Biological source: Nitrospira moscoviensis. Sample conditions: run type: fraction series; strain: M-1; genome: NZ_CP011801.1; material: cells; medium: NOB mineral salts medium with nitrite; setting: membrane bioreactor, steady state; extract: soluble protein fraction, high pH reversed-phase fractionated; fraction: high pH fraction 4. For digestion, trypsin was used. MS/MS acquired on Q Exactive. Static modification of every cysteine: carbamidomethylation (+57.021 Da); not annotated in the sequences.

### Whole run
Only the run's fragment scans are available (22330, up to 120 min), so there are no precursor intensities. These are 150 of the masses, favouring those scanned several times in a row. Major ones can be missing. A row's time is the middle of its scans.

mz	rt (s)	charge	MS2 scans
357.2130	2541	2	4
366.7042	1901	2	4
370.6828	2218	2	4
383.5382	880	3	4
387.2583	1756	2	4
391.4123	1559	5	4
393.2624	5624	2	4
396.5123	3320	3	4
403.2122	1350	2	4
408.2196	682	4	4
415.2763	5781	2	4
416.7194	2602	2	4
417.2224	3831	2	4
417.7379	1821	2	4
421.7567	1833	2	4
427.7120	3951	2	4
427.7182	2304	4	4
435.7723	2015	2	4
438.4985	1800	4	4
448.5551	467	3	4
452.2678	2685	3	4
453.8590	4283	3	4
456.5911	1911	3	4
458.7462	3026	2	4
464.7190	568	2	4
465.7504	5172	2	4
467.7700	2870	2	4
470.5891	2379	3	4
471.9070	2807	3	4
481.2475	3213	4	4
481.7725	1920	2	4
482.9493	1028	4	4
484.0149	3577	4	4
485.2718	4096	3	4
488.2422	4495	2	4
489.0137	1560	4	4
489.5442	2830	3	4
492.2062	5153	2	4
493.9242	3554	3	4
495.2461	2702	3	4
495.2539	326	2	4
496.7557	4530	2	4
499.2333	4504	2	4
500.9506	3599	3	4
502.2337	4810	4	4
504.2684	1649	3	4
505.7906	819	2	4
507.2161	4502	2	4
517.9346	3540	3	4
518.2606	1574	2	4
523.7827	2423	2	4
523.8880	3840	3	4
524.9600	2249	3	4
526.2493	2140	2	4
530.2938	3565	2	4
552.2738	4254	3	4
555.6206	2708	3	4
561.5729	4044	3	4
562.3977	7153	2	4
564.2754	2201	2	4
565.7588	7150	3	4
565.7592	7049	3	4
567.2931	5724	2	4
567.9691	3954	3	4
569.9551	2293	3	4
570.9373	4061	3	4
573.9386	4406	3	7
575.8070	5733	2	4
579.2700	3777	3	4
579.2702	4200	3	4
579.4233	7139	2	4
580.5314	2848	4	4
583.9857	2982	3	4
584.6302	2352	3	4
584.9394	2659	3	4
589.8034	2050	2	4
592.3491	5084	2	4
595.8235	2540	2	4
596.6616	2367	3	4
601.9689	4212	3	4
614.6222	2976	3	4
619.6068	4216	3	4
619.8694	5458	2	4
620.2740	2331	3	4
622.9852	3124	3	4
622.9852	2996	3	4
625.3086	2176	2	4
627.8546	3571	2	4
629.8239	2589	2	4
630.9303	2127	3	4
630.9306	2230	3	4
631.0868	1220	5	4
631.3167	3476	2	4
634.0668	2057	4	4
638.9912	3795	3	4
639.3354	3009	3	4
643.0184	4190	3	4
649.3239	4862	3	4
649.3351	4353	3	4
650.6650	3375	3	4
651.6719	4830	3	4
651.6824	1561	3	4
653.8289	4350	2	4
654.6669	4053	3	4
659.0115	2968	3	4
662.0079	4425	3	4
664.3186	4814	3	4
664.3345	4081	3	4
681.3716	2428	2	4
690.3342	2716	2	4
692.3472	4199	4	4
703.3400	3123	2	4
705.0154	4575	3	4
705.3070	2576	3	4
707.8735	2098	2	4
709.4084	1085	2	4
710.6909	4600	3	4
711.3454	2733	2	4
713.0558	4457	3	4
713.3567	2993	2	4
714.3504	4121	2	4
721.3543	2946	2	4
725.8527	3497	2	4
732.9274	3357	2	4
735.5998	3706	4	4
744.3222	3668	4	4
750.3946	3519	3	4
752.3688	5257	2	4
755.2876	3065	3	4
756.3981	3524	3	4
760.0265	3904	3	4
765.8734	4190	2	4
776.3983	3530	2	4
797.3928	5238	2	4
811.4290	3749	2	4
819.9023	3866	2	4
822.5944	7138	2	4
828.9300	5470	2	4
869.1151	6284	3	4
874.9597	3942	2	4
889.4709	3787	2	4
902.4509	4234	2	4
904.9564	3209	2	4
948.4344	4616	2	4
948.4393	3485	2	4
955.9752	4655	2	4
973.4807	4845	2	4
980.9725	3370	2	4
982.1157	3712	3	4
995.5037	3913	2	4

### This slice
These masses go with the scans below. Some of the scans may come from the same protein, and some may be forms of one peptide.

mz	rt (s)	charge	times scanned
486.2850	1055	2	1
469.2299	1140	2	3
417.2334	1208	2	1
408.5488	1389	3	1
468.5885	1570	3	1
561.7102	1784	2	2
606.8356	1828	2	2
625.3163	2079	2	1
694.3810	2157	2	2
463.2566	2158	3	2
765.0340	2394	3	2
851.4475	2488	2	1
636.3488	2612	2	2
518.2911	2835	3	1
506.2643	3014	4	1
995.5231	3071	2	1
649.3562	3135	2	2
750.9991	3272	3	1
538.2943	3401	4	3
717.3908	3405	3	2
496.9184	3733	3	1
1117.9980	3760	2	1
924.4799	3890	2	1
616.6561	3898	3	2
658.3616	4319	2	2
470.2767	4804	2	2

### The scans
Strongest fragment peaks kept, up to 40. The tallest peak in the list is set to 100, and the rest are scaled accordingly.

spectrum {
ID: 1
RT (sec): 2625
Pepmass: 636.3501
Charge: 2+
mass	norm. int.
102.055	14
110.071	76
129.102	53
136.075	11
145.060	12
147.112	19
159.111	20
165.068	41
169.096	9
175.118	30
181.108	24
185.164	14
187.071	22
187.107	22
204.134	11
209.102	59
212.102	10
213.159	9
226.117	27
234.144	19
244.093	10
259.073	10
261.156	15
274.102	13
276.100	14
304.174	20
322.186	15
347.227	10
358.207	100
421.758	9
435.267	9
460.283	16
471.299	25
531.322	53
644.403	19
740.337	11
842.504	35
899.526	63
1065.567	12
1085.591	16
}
Proposed peptide: VSGEGPTIASVVR, 0.99
Fragment assignments:
E immonium: 102.055
a2: 159.111
b2-18: 169.096
y1: 175.118
b2: 187.107
b3-18: 226.117
internal GEG: 244.093
internal SGE: 274.102
y8(2+): 421.758
y4: 460.283
y5: 531.322
y6: 644.403
y8: 842.504
y9: 899.526
y11: 1085.591

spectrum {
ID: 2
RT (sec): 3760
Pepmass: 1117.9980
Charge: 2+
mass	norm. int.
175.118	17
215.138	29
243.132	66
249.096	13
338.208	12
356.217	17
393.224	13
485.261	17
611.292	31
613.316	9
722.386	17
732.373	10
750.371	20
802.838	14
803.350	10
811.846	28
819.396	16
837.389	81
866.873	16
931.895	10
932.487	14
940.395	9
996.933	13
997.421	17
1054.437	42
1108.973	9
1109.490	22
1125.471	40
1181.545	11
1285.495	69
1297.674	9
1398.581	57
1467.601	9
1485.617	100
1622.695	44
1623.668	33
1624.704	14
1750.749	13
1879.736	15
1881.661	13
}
Proposed peptide: ELIEQHSLCAGCPESMAFR, 0.99
Fragment assignments:
y1: 175.118
a2: 215.138
b2: 243.132
b3-18: 338.208
b3: 356.217
y3: 393.224
b4: 485.261
y5: 611.292
b5: 613.316
b6-18: 732.373
b6: 750.371
y14-18(2+): 802.838
y14(2+): 811.846
b7-18: 819.396
y7: 837.389
y15-18(2+): 866.873
y16-17(2+): 931.895
b8-18: 932.487
y16(2+): 940.395
y17(2+): 996.933
y8: 997.421
y9: 1054.437
prec-18(2+): 1108.973
prec-17(2+): 1109.490
y10: 1125.471
b10: 1181.545
y11: 1285.495
y12: 1398.581
y13-18: 1467.601
y13: 1485.617
y14: 1622.695
b14: 1624.704
y15: 1750.749

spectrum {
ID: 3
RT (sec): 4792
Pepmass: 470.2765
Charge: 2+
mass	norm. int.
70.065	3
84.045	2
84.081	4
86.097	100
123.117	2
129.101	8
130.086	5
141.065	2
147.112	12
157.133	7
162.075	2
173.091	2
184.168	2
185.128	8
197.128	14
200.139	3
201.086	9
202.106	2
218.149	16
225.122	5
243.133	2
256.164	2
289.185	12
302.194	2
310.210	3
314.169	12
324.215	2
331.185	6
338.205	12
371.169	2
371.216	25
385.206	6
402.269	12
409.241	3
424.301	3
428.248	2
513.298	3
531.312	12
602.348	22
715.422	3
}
Proposed peptide: (pyro)-QLLAELAAK, 0.99
Fragment assignments:
a1: 84.045
K-17 immonium: 84.081
L/I immonium: 86.097
y1-18: 129.101
y1-17: 130.086
y1: 147.112
internal LA-28: 157.133
internal AE-28: 173.091
internal LA: 185.128
a2: 197.128
y2-18: 200.139
internal AE: 201.086
y2: 218.149
b2: 225.122
internal EL: 243.133
internal LAA: 256.164
y3: 289.185
a3: 310.210
internal LAE: 314.169
b3: 338.205
internal AELA: 385.206
y4: 402.269
b4: 409.241
y5-18: 513.298
y5: 531.312
y6: 602.348

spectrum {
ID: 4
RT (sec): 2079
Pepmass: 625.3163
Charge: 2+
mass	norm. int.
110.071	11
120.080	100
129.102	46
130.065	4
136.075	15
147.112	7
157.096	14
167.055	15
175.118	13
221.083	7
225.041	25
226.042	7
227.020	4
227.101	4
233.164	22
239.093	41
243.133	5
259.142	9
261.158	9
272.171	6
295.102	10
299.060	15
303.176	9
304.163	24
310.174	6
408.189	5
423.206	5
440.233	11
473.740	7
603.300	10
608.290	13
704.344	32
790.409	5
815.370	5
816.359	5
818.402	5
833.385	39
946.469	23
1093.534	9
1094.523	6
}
Proposed peptide: GVFLETYHQR, 0.99
Fragment assignments:
H immonium: 110.071
F immonium: 120.080
a2: 129.102
Y immonium: 136.075
b2: 157.096
y1: 175.118
internal FL-28: 233.164
internal LE: 243.133
internal FL: 261.158
y2: 303.176
b3: 304.163
y6-18(2+): 408.189
y3-17: 423.206
y3: 440.233
y7(2+): 473.740
y4: 603.300
y5: 704.344
y6-18: 815.370
y6-17: 816.359
y6: 833.385
y7: 946.469
y8: 1093.534

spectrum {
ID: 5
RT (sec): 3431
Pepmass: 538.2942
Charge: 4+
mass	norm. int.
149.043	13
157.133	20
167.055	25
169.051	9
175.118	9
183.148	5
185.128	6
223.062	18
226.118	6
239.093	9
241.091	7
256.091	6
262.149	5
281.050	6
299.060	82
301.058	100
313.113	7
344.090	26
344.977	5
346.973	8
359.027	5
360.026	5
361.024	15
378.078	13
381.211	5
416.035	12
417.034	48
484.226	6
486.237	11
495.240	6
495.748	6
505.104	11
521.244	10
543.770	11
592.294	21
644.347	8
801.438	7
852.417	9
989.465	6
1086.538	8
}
Proposed peptide: AIIDKDVVIPPHTEIGYNR, 0.90
Fragment assignments:
a2: 157.133
y1: 175.118
b2: 185.128
y8-18(2+): 486.237
y8(2+): 495.240
y9(2+): 543.770
y10(2+): 592.294
y7: 852.417
y8: 989.465
y9: 1086.538

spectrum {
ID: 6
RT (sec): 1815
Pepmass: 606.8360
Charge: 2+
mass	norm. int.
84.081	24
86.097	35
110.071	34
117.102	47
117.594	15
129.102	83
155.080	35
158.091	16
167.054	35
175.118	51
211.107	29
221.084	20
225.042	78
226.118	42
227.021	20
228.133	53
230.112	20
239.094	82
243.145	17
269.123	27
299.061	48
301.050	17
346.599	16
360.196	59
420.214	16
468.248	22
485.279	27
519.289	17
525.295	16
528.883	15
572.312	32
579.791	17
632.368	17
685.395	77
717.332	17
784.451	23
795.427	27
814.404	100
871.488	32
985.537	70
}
Proposed peptide: VQNSVLSPNVR, 0.99
Fragment assignments:
L/I immonium: 86.097
y1-17: 158.091
y1: 175.118
b2-17: 211.107
b2: 228.133
y4-17: 468.248
y4: 485.279
y5: 572.312
y6: 685.395
y8: 871.488
y9: 985.537

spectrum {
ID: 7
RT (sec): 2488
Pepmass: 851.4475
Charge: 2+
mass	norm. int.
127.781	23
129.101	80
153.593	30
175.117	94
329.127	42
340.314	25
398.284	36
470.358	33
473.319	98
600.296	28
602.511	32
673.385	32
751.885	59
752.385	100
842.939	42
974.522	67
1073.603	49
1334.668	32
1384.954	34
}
Proposed peptide: KAPACTVSDLADGLKR, 0.90
Fragment assignments:
y1: 175.117
internal PAC: 329.127
y3-18: 398.284
y4: 473.319
y14(2+): 751.885
y14(2+) 13C: 752.385
prec-17(2+): 842.939
y9: 974.522
y10: 1073.603
y12: 1334.668

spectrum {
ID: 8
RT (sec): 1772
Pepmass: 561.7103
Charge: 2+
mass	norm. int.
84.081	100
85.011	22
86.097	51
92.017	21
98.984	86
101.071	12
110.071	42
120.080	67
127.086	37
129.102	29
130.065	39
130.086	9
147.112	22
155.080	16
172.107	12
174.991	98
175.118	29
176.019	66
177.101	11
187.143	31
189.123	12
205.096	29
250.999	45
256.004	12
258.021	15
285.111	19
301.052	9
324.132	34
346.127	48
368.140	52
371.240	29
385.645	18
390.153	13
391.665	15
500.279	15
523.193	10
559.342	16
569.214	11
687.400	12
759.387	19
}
Proposed peptide: not identified

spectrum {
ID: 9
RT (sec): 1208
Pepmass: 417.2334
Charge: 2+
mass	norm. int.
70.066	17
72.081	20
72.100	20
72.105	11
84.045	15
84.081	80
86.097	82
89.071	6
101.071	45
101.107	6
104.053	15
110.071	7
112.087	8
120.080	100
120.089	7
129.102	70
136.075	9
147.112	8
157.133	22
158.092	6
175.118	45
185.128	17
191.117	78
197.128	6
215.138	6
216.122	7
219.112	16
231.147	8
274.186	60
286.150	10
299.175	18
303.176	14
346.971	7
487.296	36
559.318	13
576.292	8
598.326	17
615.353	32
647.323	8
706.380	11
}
Proposed peptide: AFQAIQR, 0.95
Fragment assignments:
Q-17 immonium: 84.045
L/I immonium: 86.097
Q immonium: 101.071
R-17 immonium: 112.087
F immonium: 120.080
internal AI-28: 157.133
y1-17: 158.092
y1: 175.118
internal AI: 185.128
a2: 191.117
b2: 219.112
y2-17: 286.150
y2: 303.176
y4: 487.296
y5-17: 598.326
y5: 615.353

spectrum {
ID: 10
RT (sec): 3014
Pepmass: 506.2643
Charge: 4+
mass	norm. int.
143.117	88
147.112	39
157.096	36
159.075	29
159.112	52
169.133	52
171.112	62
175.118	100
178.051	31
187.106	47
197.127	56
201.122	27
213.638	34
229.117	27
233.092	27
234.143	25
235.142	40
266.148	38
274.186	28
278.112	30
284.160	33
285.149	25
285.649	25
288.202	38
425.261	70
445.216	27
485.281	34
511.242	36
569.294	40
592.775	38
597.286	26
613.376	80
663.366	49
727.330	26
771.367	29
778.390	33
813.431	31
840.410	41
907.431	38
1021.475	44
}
Proposed peptide: VAVSPVSVVYNEDTHHLR, 0.99
Fragment assignments:
a2: 143.117
b2: 171.112
y1: 175.118
internal VSP-18: 266.148
internal VSP: 284.160
y2: 288.202
y3: 425.261
y7-18(2+): 445.216
y8(2+): 511.242
y9(2+): 592.775
y5: 663.366
y6: 778.390
y7: 907.431
y8: 1021.475

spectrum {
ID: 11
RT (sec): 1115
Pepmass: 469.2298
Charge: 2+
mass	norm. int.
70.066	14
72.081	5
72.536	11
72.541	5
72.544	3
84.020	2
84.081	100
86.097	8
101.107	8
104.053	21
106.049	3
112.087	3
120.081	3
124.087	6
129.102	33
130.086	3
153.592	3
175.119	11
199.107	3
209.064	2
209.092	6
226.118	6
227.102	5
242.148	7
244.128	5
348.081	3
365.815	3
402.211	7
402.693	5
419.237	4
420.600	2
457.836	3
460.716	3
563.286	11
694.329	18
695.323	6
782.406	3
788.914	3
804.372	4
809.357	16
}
Proposed peptide: KDMGSPFR, 0.99
Fragment assignments:
P immonium: 70.066
K-17 immonium: 84.081
a1: 101.107
M immonium: 104.053
R-17 immonium: 112.087
F immonium: 120.081
y1: 175.119
b2-18: 226.118
b2-17: 227.102
b2: 244.128
y3-17: 402.211
y3: 419.237
prec-17(2+): 460.716
y5: 563.286
y6: 694.329
y7: 809.357

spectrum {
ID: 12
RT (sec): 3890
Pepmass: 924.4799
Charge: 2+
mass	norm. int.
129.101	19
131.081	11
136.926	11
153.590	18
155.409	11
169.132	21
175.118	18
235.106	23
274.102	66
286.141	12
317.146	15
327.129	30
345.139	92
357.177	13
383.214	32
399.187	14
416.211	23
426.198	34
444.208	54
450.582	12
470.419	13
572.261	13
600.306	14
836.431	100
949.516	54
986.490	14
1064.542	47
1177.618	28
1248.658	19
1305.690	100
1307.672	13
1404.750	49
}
Proposed peptide: SADAVVGAIDIPIQDAHR, 0.99
Fragment assignments:
a2: 131.081
y1: 175.118
b3: 274.102
a4: 317.146
b4-18: 327.129
b4: 345.139
internal IQD: 357.177
y3: 383.214
a5: 416.211
b5-18: 426.198
b5: 444.208
y7: 836.431
y8: 949.516
y9: 1064.542
y10: 1177.618
y11: 1248.658
y12: 1305.690
y13: 1404.750

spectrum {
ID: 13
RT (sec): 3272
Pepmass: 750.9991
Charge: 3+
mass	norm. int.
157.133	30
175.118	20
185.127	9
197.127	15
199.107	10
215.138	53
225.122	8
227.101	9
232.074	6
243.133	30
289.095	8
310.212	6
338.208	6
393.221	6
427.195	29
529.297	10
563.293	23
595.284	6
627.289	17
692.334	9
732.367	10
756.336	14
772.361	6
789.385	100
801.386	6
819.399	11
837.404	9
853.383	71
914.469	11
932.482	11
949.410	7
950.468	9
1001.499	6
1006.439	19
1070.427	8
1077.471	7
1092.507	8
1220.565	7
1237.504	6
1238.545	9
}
Against scan 2, this peptide measures about 15.99 Da heavier. Shared peaks include scan 2's b2, y1 and y3. Moved by the same mass: that scan's y5 to 627.289, y7 to 853.383, y9 to 1070.427.
Proposed peptide: ELIEQHSLCAGCPESM(ox)AFR, 0.90
Fragment assignments:
y1: 175.118
internal PE-28: 199.107
a2: 215.138
b2-18: 225.122
internal PE: 227.101
internal CA: 232.074
b2: 243.133
internal CAG: 289.095
b3-18: 338.208
y3: 393.221
y7(2+): 427.195
y5-64: 563.293
y5: 627.289
y6-64: 692.334
b6-18: 732.367
y6: 756.336
y7-64: 789.385
b7-18: 819.399
b7: 837.404
y7: 853.383
b8-18: 932.482
y8-64: 949.410
y9-64: 1006.439
y9: 1070.427
y10-64: 1077.471
b9-18: 1092.507
b11-18: 1220.565
y11-64: 1237.504

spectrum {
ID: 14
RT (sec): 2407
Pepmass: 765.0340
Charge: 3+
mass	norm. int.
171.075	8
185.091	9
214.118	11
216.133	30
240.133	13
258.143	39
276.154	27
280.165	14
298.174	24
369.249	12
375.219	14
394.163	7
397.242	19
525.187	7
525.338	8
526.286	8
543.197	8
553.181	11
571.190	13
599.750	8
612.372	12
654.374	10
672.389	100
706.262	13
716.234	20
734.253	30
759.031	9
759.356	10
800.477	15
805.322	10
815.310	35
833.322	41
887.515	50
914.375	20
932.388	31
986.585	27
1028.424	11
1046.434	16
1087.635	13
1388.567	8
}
Proposed peptide: ESGCHYVVNCTVSKPSLVEK, 0.99
Fragment assignments:
internal PS: 185.091
internal VN: 214.118
internal SK: 216.133
y2-18: 258.143
y2: 276.154
internal PSL-18: 280.165
internal PSL: 298.174
y3: 375.219
internal PSLV: 397.242
internal PSLVE: 526.286
a5: 543.197
b5-18: 553.181
b5: 571.190
y6-18: 654.374
y6: 672.389
a6: 706.262
b6: 734.253
prec-18(3+): 759.031
prec-17(3+): 759.356
y7: 800.477
a7: 805.322
b7-18: 815.310
b7: 833.322
y8: 887.515
b8-18: 914.375
b8: 932.388
y9: 986.585
b9-18: 1028.424
b9: 1046.434
y10: 1087.635
b12-18: 1388.567

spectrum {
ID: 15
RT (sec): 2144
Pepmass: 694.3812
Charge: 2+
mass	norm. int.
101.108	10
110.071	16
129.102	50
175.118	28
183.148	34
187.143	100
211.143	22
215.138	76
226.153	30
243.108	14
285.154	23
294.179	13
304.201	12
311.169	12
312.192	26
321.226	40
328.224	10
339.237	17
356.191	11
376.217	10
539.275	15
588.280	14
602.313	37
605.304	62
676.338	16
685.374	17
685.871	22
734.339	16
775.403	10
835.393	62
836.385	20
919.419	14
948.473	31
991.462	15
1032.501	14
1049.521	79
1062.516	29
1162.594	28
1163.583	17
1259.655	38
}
Proposed peptide: KPLTITEPTMTR, 0.99
Fragment assignments:
a1: 101.108
y1: 175.118
internal PL-28: 183.148
internal PL: 211.143
b2: 226.153
internal PLT-18: 294.179
internal PLT: 312.192
b3-18: 321.226
b3: 339.237
y5-17: 588.280
y5: 605.304
prec-18(2+): 685.374
prec-17(2+): 685.871
y6: 734.339
y7: 835.393
y8: 948.473
y9-17: 1032.501
y9: 1049.521
y10: 1162.594
y11: 1259.655
Likely co-fragmented peptide: TLIATDVHYSAAK [z=2] - b2 215.138, y4 376.217, y5 539.275, y6 676.338, y7 775.403, y10 1062.516

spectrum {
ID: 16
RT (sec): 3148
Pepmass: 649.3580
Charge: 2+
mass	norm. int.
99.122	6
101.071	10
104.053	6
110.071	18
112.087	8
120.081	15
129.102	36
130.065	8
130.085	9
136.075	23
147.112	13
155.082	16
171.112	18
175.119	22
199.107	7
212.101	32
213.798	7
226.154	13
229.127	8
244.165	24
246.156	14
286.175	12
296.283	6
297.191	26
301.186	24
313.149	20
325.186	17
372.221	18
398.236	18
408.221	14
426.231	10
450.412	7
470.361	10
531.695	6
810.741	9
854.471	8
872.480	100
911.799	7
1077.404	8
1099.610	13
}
Proposed peptide: TPGGLPSTVLEAR, 0.90
Fragment assignments:
R-17 immonium: 112.087
a2: 171.112
y1: 175.119
b2: 199.107
internal PGG: 212.101
y2-17: 229.127
y2: 246.156
b4: 313.149
internal PGGL: 325.186
a5: 398.236
b5-18: 408.221
b5: 426.231
y8-18: 854.471
y8: 872.480
y11: 1099.610

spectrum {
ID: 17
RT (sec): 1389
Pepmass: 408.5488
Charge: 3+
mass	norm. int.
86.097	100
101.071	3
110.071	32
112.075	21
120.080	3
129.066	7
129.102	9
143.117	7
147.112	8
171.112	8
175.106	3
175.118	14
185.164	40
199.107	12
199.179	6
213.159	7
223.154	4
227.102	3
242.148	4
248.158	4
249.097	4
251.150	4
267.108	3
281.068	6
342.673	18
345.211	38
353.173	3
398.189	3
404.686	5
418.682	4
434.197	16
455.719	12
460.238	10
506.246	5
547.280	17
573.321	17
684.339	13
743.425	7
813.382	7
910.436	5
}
Proposed peptide: VITPEHLSGDR, 0.99
Fragment assignments:
L/I immonium: 86.097
H immonium: 110.071
internal TP-28: 171.112
y1: 175.118
a2: 185.164
internal TP: 199.107
b2: 213.159
internal HL-28: 223.154
internal PE: 227.102
internal EH-18: 249.097
internal HL: 251.150
internal EH: 267.108
y6(2+): 342.673
y7-18(2+): 398.189
y4: 434.197
y8(2+): 455.719
y9(2+): 506.246
y5: 547.280
y6: 684.339
y7: 813.382
y8: 910.436

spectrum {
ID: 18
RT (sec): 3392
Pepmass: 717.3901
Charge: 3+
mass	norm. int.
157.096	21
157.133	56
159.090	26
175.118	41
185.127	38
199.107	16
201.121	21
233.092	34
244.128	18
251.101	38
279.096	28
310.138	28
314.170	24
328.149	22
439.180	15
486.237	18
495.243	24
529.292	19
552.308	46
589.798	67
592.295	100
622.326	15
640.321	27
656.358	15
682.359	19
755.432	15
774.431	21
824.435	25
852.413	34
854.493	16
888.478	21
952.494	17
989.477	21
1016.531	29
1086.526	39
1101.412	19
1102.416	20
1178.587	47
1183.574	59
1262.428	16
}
Same neutral mass as scan 5, at another charge. Shared peaks include that scan's b2, y1, y7, y8, y8(2+), y9 and y10(2+).
Proposed peptide: AIIDKDVVIPPHTEIGYNR, 0.99
Fragment assignments:
a2: 157.133
y1: 175.118
b2: 185.127
internal DK: 244.128
internal DVV: 314.170
y8-18(2+): 486.237
y8(2+): 495.243
y10(2+): 592.295
y5: 622.326
y11-17(2+): 640.321
b6: 656.358
b7: 755.432
y7: 852.413
b8: 854.493
y8: 989.477
y9: 1086.526
y10: 1183.574

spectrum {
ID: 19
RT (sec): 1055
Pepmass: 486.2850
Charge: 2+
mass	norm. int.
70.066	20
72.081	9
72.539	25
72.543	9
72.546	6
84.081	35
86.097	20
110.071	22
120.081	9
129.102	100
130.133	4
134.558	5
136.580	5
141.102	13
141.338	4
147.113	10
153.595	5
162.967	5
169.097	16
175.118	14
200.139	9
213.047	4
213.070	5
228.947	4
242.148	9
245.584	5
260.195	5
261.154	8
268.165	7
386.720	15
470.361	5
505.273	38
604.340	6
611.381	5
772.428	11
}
Proposed peptide: AKPAVPFGGK, 0.99
Fragment assignments:
P immonium: 70.066
V immonium: 72.081
K-17 immonium: 84.081
F immonium: 120.081
y1-18: 129.102
y1: 147.113
b2: 200.139
y3: 261.154
internal PAV: 268.165
y8(2+): 386.720
y5: 505.273
y6: 604.340
y8: 772.428

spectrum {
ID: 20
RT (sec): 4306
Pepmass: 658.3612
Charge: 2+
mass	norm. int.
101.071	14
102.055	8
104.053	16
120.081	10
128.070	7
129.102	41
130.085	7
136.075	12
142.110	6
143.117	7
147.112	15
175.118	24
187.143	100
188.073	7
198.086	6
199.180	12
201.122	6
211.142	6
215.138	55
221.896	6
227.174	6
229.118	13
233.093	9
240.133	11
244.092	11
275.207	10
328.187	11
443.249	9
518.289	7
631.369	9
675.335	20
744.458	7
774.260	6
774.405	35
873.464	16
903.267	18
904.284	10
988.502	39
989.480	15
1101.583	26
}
Proposed peptide: TIIDVVEQTAAR, 0.99
Fragment assignments:
Q immonium: 101.071
E immonium: 102.055
y1: 175.118
a2: 187.143
internal II-28: 199.180
internal ID-28: 201.122
b2: 215.138
internal II: 227.174
internal ID: 229.118
internal IDV: 328.187
b4: 443.249
y6: 675.335
y7: 774.405
y8: 873.464
y9: 988.502
y10: 1101.583

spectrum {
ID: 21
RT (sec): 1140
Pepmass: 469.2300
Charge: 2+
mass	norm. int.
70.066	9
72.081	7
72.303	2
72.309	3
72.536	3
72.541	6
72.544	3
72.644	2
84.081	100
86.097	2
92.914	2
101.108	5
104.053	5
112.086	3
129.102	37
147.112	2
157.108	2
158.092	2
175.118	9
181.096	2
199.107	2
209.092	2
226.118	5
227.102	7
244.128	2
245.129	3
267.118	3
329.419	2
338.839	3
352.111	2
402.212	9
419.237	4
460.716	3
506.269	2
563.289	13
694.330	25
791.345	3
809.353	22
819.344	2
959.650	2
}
The same precursor as scan 11 and at about the same time. Recurring here: scan 11's b2, y1, y3, y5, y6 and y7.
Proposed peptide: KDMGSPFR, 0.99
Fragment assignments:
P immonium: 70.066
K-17 immonium: 84.081
a1: 101.108
M immonium: 104.053
R-17 immonium: 112.086
y1-18: 157.108
y1-17: 158.092
y1: 175.118
b2-18: 226.118
b2-17: 227.102
b2: 244.128
internal PF: 245.129
y3-17: 402.212
y3: 419.237
prec-17(2+): 460.716
y4: 506.269
y5: 563.289
y6: 694.330
y7-18: 791.345
y7: 809.353

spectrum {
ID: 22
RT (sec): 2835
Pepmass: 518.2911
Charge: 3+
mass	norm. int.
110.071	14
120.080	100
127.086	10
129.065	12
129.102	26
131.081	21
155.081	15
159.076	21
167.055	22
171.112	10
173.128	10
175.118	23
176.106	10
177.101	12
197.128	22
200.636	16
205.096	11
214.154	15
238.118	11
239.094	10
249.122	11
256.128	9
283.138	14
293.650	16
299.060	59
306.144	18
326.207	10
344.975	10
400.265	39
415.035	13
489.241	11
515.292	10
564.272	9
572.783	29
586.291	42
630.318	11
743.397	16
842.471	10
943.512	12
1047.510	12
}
Proposed peptide: QIGPTITVIDDPKR, 0.99
Fragment assignments:
y1: 175.118
y3(2+): 200.636
a2: 214.154
internal GPT-18: 238.118
internal GPT: 256.128
y3: 400.265
y4: 515.292
y5: 630.318
y6: 743.397
y7: 842.471
y8: 943.512

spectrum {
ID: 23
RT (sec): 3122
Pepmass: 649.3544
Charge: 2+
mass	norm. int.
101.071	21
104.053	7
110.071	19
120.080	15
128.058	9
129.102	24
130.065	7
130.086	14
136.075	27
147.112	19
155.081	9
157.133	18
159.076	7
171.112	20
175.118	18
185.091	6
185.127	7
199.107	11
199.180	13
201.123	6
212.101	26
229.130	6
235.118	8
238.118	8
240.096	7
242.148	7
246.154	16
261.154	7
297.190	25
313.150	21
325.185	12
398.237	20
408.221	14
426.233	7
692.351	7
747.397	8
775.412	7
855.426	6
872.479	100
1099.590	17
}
The same precursor as scan 16 and at about the same time. The peaks in common include that scan's b2, b4, b5, y1, y2, y8 and y11.
Proposed peptide: TPGGLPSTVLEAR, 0.90
Fragment assignments:
a2: 171.112
y1: 175.118
b2: 199.107
internal PGG: 212.101
y2-17: 229.130
b3-18: 238.118
y2: 246.154
b4: 313.150
internal PGGL: 325.185
a5: 398.237
b5-18: 408.221
b5: 426.233
y8: 872.479
y11: 1099.590

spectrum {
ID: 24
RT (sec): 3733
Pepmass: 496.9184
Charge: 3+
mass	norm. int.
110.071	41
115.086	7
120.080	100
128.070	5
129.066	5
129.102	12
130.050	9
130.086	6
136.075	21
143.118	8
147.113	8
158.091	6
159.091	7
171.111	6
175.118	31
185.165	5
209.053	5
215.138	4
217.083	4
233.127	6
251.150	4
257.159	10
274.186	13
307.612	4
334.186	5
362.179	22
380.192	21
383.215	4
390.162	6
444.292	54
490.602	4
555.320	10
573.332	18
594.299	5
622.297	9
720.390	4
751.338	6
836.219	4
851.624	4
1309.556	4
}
Proposed peptide: ELHPYEFEGLVR, 0.99
Fragment assignments:
H immonium: 110.071
F immonium: 120.080
Y immonium: 136.075
internal GL-28: 143.118
y1-17: 158.091
internal GL: 171.111
y1: 175.118
a2: 215.138
internal LH: 251.150
y2-17: 257.159
y2: 274.186
b3-18: 362.179
b3: 380.192
internal PYE: 390.162
y4: 444.292
y5-18: 555.320
y5: 573.332
b5-18: 622.297
b6-18: 751.338

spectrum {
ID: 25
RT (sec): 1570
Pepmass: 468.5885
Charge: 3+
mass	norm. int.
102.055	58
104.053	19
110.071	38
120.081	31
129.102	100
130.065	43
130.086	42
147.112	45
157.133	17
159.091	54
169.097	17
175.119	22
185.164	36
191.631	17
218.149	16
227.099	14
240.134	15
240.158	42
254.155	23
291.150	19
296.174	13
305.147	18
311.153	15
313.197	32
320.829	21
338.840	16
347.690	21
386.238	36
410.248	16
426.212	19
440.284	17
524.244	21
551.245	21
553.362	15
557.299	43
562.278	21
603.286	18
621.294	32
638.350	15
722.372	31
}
Proposed peptide: KPLTITEPTM(ox)TR, 0.90
Fragment assignments:
E immonium: 102.055
M immonium: 104.053
y1: 175.119
y5(2+): 311.153
b4: 440.284
y4: 524.244
b5: 553.362
y5-64: 557.299
y5-18: 603.286
y5: 621.294

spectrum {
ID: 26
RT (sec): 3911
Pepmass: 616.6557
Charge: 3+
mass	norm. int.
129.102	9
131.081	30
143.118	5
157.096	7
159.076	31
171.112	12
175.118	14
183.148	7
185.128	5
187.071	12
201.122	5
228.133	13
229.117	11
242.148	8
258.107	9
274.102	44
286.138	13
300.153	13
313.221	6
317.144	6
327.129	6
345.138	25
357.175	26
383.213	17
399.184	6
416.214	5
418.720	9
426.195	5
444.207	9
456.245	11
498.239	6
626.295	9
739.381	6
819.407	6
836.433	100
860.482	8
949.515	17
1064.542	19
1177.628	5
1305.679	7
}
The same neutral mass as scan 12, at another charge and at about the same time. Recurring here: that scan's b5, y1, y3, y7, y8, y9, y10 and y12.
Proposed peptide: SADAVVGAIDIPIQDAHR, 0.99
Fragment assignments:
internal VG-28: 129.102
a2: 131.081
internal AV-28: 143.118
internal VG: 157.096
b2: 159.076
internal AV: 171.112
y1: 175.118
internal AI: 185.128
internal AD: 187.071
internal ID-28: 201.122
internal VGA: 228.133
internal ID: 229.117
internal IQ: 242.148
internal ADA: 258.107
b3: 274.102
internal DAV: 286.138
internal AID: 300.153
a4: 317.144
b4-18: 327.129
b4: 345.138
internal IQD: 357.175
y3: 383.213
a5: 416.214
y7(2+): 418.720
b5-18: 426.195
b5: 444.207
y4: 498.239
y5: 626.295
y6: 739.381
y7-17: 819.407
y7: 836.433
y8: 949.515
y9: 1064.542
y10: 1177.628
y12: 1305.679

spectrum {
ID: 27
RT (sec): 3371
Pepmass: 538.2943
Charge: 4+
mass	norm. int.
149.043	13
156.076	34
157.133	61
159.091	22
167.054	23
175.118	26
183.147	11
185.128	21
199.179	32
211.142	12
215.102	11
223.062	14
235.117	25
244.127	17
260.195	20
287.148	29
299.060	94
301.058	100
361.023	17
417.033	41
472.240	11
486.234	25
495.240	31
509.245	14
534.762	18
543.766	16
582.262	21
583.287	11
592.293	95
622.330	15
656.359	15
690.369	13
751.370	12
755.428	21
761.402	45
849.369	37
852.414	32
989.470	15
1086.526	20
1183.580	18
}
The same neutral mass as scan 18, at another charge and at about the same time. Shared peaks include scan 18's y1, y5, y7, y8, y8(2+), y9, y10 and y10(2+).
Proposed peptide: AIIDKDVVIPPHTEIGYNR, 0.99
Fragment assignments:
a2: 157.133
y1: 175.118
internal IP-28: 183.147
b2: 185.128
internal IP: 211.142
internal DV: 215.102
internal PH: 235.117
internal DK: 244.127
internal IDKD: 472.240
y8-18(2+): 486.234
y8(2+): 495.240
y4: 509.245
y9-18(2+): 534.762
y9(2+): 543.766
y10-18(2+): 583.287
y10(2+): 592.293
y5: 622.330
b6: 656.359
y6: 751.370
b7: 755.428
y7: 852.414
y8: 989.470
y9: 1086.526
y10: 1183.580

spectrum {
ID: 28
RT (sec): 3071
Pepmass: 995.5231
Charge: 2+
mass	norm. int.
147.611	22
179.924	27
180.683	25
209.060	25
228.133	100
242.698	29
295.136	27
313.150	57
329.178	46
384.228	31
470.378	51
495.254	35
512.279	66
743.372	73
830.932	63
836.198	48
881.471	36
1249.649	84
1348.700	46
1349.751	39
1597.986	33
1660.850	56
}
Proposed peptide: INTPGGTVTASDIIHHEVK via the M+1 peak, 0.90
Fragment assignments:
b2: 228.133
internal NTP-18: 295.136
internal NTP: 313.150
b3: 329.178
y4-17: 495.254
y4: 512.279
y16(2+): 830.932
y11: 1249.649
y12: 1348.700
y16: 1660.850

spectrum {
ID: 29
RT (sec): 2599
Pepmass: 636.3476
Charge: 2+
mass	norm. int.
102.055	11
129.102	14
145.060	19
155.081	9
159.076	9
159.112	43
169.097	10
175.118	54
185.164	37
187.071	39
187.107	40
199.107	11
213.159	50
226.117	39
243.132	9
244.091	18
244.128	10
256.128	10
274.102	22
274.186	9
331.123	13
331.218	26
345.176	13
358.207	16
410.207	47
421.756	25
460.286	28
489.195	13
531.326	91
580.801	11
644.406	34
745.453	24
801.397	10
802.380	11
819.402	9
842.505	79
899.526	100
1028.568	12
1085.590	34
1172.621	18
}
The same precursor as scan 1 and at about the same time. Recurring here: scan 1's y1, y4, y5, y6, y8, y8(2+), y9 and y11.
Proposed peptide: VSGEGPTIASVVR, 0.99
Fragment assignments:
E immonium: 102.055
internal SG: 145.060
internal GP: 155.081
internal AS: 159.076
a2: 159.112
b2-18: 169.097
y1: 175.118
internal GE: 187.071
b2: 187.107
internal PT: 199.107
b3-18: 226.117
internal GEG: 244.091
b3: 244.128
internal GPT: 256.128
internal SGE: 274.102
y2: 274.186
internal SGEG: 331.123
y8(2+): 421.756
y4: 460.286
y5: 531.326
y6: 644.406
y7: 745.453
y8: 842.505
y9: 899.526
y10: 1028.568
y11: 1085.590
y12: 1172.621

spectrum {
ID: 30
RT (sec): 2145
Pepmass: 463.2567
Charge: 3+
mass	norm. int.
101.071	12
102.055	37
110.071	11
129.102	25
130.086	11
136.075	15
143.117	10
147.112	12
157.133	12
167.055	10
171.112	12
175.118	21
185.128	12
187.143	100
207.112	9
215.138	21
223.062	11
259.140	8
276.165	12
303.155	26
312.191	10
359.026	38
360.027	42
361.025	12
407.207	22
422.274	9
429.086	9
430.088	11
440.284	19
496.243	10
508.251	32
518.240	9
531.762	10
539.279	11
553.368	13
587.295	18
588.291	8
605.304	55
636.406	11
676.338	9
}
Against scan 25, this peptide measures about 16.00 Da lighter. Shared peaks include that scan's b4, b5 and y1. Moved by the same mass, divided by the ion's charge: scan 25's y4 to 508.251, y5 to 605.304, y5(2+) to 303.155.
Proposed peptide: KPLTITEPTMTR, 0.99
Fragment assignments:
E immonium: 102.055
y1: 175.118
y2-17: 259.140
y2: 276.165
y5(2+): 303.155
internal PLT: 312.191
y3: 407.207
b4-18: 422.274
b4: 440.284
y4: 508.251
b5: 553.368
y5-18: 587.295
y5: 605.304
b6-18: 636.406

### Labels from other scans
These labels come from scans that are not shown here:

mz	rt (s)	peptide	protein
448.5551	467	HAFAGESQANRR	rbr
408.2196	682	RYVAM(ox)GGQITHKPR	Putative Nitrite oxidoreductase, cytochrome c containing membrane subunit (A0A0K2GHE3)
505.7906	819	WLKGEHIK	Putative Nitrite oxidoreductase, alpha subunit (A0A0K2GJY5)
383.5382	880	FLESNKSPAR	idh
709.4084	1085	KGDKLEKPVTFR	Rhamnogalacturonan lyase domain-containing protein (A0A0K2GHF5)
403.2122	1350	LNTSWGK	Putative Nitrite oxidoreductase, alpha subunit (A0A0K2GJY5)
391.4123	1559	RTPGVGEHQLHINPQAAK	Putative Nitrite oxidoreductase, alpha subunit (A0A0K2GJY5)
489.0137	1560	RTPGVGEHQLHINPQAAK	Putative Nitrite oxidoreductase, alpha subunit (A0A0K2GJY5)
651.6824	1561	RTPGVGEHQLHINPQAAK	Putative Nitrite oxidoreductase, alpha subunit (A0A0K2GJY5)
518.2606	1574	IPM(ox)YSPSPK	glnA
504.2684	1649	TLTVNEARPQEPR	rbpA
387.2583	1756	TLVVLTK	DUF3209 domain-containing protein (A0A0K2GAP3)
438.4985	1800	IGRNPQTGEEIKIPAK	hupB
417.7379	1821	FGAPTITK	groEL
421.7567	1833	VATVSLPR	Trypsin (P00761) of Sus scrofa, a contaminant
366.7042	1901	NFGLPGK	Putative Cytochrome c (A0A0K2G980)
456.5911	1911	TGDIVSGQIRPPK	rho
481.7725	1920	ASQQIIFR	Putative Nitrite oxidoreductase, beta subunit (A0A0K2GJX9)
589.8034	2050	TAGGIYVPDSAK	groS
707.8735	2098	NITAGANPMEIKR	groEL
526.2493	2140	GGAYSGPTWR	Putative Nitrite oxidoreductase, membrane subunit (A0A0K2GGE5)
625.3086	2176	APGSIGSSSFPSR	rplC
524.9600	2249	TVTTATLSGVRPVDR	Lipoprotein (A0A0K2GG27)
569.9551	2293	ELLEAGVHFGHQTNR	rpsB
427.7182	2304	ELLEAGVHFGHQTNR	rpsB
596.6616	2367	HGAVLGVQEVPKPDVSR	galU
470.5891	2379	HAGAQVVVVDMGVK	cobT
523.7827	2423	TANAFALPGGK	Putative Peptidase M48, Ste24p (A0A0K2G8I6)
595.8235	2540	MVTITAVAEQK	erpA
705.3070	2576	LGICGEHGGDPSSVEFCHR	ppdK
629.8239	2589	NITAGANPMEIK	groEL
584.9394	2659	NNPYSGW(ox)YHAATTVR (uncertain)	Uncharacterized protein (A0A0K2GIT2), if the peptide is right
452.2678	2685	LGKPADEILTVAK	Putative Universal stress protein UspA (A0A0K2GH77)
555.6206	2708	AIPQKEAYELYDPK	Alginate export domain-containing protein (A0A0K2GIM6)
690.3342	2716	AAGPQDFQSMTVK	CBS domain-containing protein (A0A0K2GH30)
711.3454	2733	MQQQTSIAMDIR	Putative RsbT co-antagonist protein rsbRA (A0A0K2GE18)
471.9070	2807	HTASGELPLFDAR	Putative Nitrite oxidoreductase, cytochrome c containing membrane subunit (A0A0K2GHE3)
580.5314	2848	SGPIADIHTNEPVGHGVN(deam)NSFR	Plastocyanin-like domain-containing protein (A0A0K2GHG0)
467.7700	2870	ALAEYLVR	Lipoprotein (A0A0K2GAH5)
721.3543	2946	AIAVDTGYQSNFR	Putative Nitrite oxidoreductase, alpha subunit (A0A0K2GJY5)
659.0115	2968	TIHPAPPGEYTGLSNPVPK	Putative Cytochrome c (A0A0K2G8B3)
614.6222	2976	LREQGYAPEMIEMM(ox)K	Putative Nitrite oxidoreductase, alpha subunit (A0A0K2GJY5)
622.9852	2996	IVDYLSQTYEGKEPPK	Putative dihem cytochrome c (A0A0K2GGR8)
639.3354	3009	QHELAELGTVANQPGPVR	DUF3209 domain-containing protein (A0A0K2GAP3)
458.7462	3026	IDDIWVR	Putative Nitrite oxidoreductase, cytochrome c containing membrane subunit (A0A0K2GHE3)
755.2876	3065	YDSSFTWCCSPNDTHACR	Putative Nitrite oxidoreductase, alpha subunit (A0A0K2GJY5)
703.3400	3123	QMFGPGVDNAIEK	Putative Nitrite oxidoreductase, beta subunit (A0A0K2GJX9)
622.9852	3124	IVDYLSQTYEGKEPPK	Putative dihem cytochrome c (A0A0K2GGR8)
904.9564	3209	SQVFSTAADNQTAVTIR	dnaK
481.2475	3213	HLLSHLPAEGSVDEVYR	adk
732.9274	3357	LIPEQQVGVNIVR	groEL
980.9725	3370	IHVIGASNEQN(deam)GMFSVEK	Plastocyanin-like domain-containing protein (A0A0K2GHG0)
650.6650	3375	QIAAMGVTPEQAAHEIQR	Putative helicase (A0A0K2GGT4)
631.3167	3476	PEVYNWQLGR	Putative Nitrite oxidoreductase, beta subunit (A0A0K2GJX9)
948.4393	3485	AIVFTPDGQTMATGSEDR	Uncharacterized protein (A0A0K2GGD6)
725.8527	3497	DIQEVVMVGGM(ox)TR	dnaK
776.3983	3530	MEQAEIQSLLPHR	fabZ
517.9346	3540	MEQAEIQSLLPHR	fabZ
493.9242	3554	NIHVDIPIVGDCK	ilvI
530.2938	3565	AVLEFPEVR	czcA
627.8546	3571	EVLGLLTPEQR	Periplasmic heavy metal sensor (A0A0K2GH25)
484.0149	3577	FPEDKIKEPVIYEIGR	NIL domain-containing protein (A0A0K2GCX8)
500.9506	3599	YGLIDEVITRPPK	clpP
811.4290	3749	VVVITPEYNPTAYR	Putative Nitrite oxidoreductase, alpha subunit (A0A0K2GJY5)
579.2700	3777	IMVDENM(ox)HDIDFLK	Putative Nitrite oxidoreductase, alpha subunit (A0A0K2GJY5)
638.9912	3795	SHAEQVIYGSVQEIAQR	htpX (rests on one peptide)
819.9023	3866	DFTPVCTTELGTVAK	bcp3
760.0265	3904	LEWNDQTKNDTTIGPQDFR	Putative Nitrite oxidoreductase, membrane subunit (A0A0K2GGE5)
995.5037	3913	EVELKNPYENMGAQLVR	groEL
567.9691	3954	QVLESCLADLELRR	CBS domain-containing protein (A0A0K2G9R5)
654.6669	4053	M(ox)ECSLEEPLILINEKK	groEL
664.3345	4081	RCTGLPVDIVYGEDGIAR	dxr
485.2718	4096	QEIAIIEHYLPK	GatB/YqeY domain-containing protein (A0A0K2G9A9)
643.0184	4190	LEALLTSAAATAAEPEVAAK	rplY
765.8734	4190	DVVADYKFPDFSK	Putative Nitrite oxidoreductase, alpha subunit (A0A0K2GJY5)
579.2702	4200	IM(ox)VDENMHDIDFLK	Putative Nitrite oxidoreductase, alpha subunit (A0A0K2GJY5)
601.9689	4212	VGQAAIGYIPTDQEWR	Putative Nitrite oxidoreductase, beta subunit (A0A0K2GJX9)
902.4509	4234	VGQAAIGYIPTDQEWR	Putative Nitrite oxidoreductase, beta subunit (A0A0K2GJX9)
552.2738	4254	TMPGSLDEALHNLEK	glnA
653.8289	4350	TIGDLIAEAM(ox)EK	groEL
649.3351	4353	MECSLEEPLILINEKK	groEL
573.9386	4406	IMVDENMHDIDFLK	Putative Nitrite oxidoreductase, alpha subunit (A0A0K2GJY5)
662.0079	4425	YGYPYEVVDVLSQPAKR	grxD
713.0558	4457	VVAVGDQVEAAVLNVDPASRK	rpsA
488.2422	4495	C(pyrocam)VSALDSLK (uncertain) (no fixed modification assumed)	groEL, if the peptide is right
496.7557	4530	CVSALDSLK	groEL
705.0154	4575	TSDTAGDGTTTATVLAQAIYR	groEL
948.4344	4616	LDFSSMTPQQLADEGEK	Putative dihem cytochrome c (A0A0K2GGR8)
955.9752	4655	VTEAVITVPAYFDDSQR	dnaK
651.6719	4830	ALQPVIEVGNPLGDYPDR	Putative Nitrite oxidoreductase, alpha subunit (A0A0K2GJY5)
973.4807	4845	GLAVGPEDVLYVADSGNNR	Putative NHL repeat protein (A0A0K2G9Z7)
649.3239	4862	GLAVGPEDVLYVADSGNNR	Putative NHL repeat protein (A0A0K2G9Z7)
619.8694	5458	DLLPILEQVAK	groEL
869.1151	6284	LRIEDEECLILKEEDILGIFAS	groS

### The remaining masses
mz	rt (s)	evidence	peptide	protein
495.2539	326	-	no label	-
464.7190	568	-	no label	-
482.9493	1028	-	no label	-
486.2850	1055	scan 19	AKPAVPFGGK	glgC1
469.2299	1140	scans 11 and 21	KDMGSPFR	Putative Signal peptide peptidase SppA (A0A0K2GFI8)
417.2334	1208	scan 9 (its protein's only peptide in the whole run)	AFQAIQR	Tetratricopeptide repeat protein (A0A0K2G6J2) (rests on one peptide)
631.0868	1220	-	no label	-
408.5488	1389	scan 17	VITPEHLSGDR	Uncharacterized protein (A0A0K2G6M7)
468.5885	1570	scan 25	KPLTITEPTM(ox)TR	capD
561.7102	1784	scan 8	no label	-
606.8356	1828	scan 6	VQNSVLSPNVR	glgC1
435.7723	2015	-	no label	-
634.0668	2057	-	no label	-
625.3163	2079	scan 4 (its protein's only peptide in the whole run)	GVFLETYHQR	rmlC (rests on one peptide)
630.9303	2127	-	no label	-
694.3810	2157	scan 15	KPLTITEPTMTR	capD
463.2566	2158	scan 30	KPLTITEPTMTR	capD
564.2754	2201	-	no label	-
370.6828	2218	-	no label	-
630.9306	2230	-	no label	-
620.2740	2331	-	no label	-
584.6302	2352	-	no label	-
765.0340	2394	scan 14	ESGCHYVVNCTVSKPSLVEK	porB
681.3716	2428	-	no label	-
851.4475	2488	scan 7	KAPACTVSDLADGLKR	capD
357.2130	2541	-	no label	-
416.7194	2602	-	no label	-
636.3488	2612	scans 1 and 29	VSGEGPTIASVVR	capD
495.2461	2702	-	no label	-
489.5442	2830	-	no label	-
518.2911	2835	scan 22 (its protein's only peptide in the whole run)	QIGPTITVIDDPKR	Lipoprotein (A0A0K2G9A4) (rests on one peptide)
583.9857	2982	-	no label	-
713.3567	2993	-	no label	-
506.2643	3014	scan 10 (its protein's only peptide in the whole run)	VAVSPVSVVYNEDTHHLR	Protochlamydia outer membrane protein domain-containing protein (A0A0K2GE02) (rests on one peptide)
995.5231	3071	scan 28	INTPGGTVTASDIIHHEVK via the M+1 peak	Putative Signal peptide peptidase SppA (A0A0K2GFI8)
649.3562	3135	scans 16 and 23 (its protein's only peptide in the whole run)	TPGGLPSTVLEAR	L-threonylcarbamoyladenylate synthase (A0A0K2GBZ3) (rests on one peptide)
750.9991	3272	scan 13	ELIEQHSLCAGCPESM(ox)AFR	porB
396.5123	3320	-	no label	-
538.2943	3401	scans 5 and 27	AIIDKDVVIPPHTEIGYNR	glgC1
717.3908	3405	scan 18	AIIDKDVVIPPHTEIGYNR	glgC1
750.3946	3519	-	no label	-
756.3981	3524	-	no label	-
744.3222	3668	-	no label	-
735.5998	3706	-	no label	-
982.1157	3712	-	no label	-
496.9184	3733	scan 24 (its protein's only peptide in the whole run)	ELHPYEFEGLVR	J domain-containing protein (A0A0K2GAF3) (rests on one peptide)
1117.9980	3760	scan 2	ELIEQHSLCAGCPESMAFR	porB
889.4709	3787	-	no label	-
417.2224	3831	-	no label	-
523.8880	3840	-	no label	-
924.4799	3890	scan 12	SADAVVGAIDIPIQDAHR	glgC1
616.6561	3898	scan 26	SADAVVGAIDIPIQDAHR	glgC1
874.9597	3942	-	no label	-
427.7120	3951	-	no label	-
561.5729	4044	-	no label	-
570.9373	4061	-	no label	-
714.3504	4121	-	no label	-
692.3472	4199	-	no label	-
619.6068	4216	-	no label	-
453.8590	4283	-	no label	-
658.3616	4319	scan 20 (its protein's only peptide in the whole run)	TIIDVVEQTAAR	hisF (rests on one peptide)
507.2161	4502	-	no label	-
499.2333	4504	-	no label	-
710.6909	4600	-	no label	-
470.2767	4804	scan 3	(pyro)-QLLAELAAK	porB
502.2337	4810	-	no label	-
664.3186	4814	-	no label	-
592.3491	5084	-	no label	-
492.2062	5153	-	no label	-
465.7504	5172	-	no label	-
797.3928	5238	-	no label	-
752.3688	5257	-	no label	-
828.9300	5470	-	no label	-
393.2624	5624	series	likely an ethoxylated polymer, in a series with steps of C2H4O	-
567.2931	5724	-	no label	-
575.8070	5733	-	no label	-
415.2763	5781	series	likely an ethoxylated polymer, in a series with steps of C2H4O	-
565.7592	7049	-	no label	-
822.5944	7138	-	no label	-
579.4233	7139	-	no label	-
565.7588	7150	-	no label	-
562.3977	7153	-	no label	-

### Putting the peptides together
- Scans 1, 7, 15, 25, 29 and 30: 3 peptides of UDP-glucose 4-epimerase (capD, A0A0K2GG11). These scans cover residues 154-166, 189-200 and 228-243 of its 341 residues.
- Scans 2, 3, 13 and 14: 3 peptides of Pyruvate:ferredoxin oxidoreductase, beta subunit (porB, A0A0K2G8G1). These scans cover residues 44-62, 198-217 and 277-285 of its 302 residues.
- Scans 5, 6, 12, 18, 19, 26 and 27: 4 peptides of Glucose-1-phosphate adenylyltransferase (glgC1, A0A0K2GD78). These scans cover residues 25-34, 143-160, 326-336 and 363-381 of its 412 residues.
- Scans 11, 21 and 28: 2 peptides of Putative Signal peptide peptidase SppA (NITMOv2_3323, A0A0K2GFI8). These scans cover residues 91-109 and 181-188 of its 317 residues.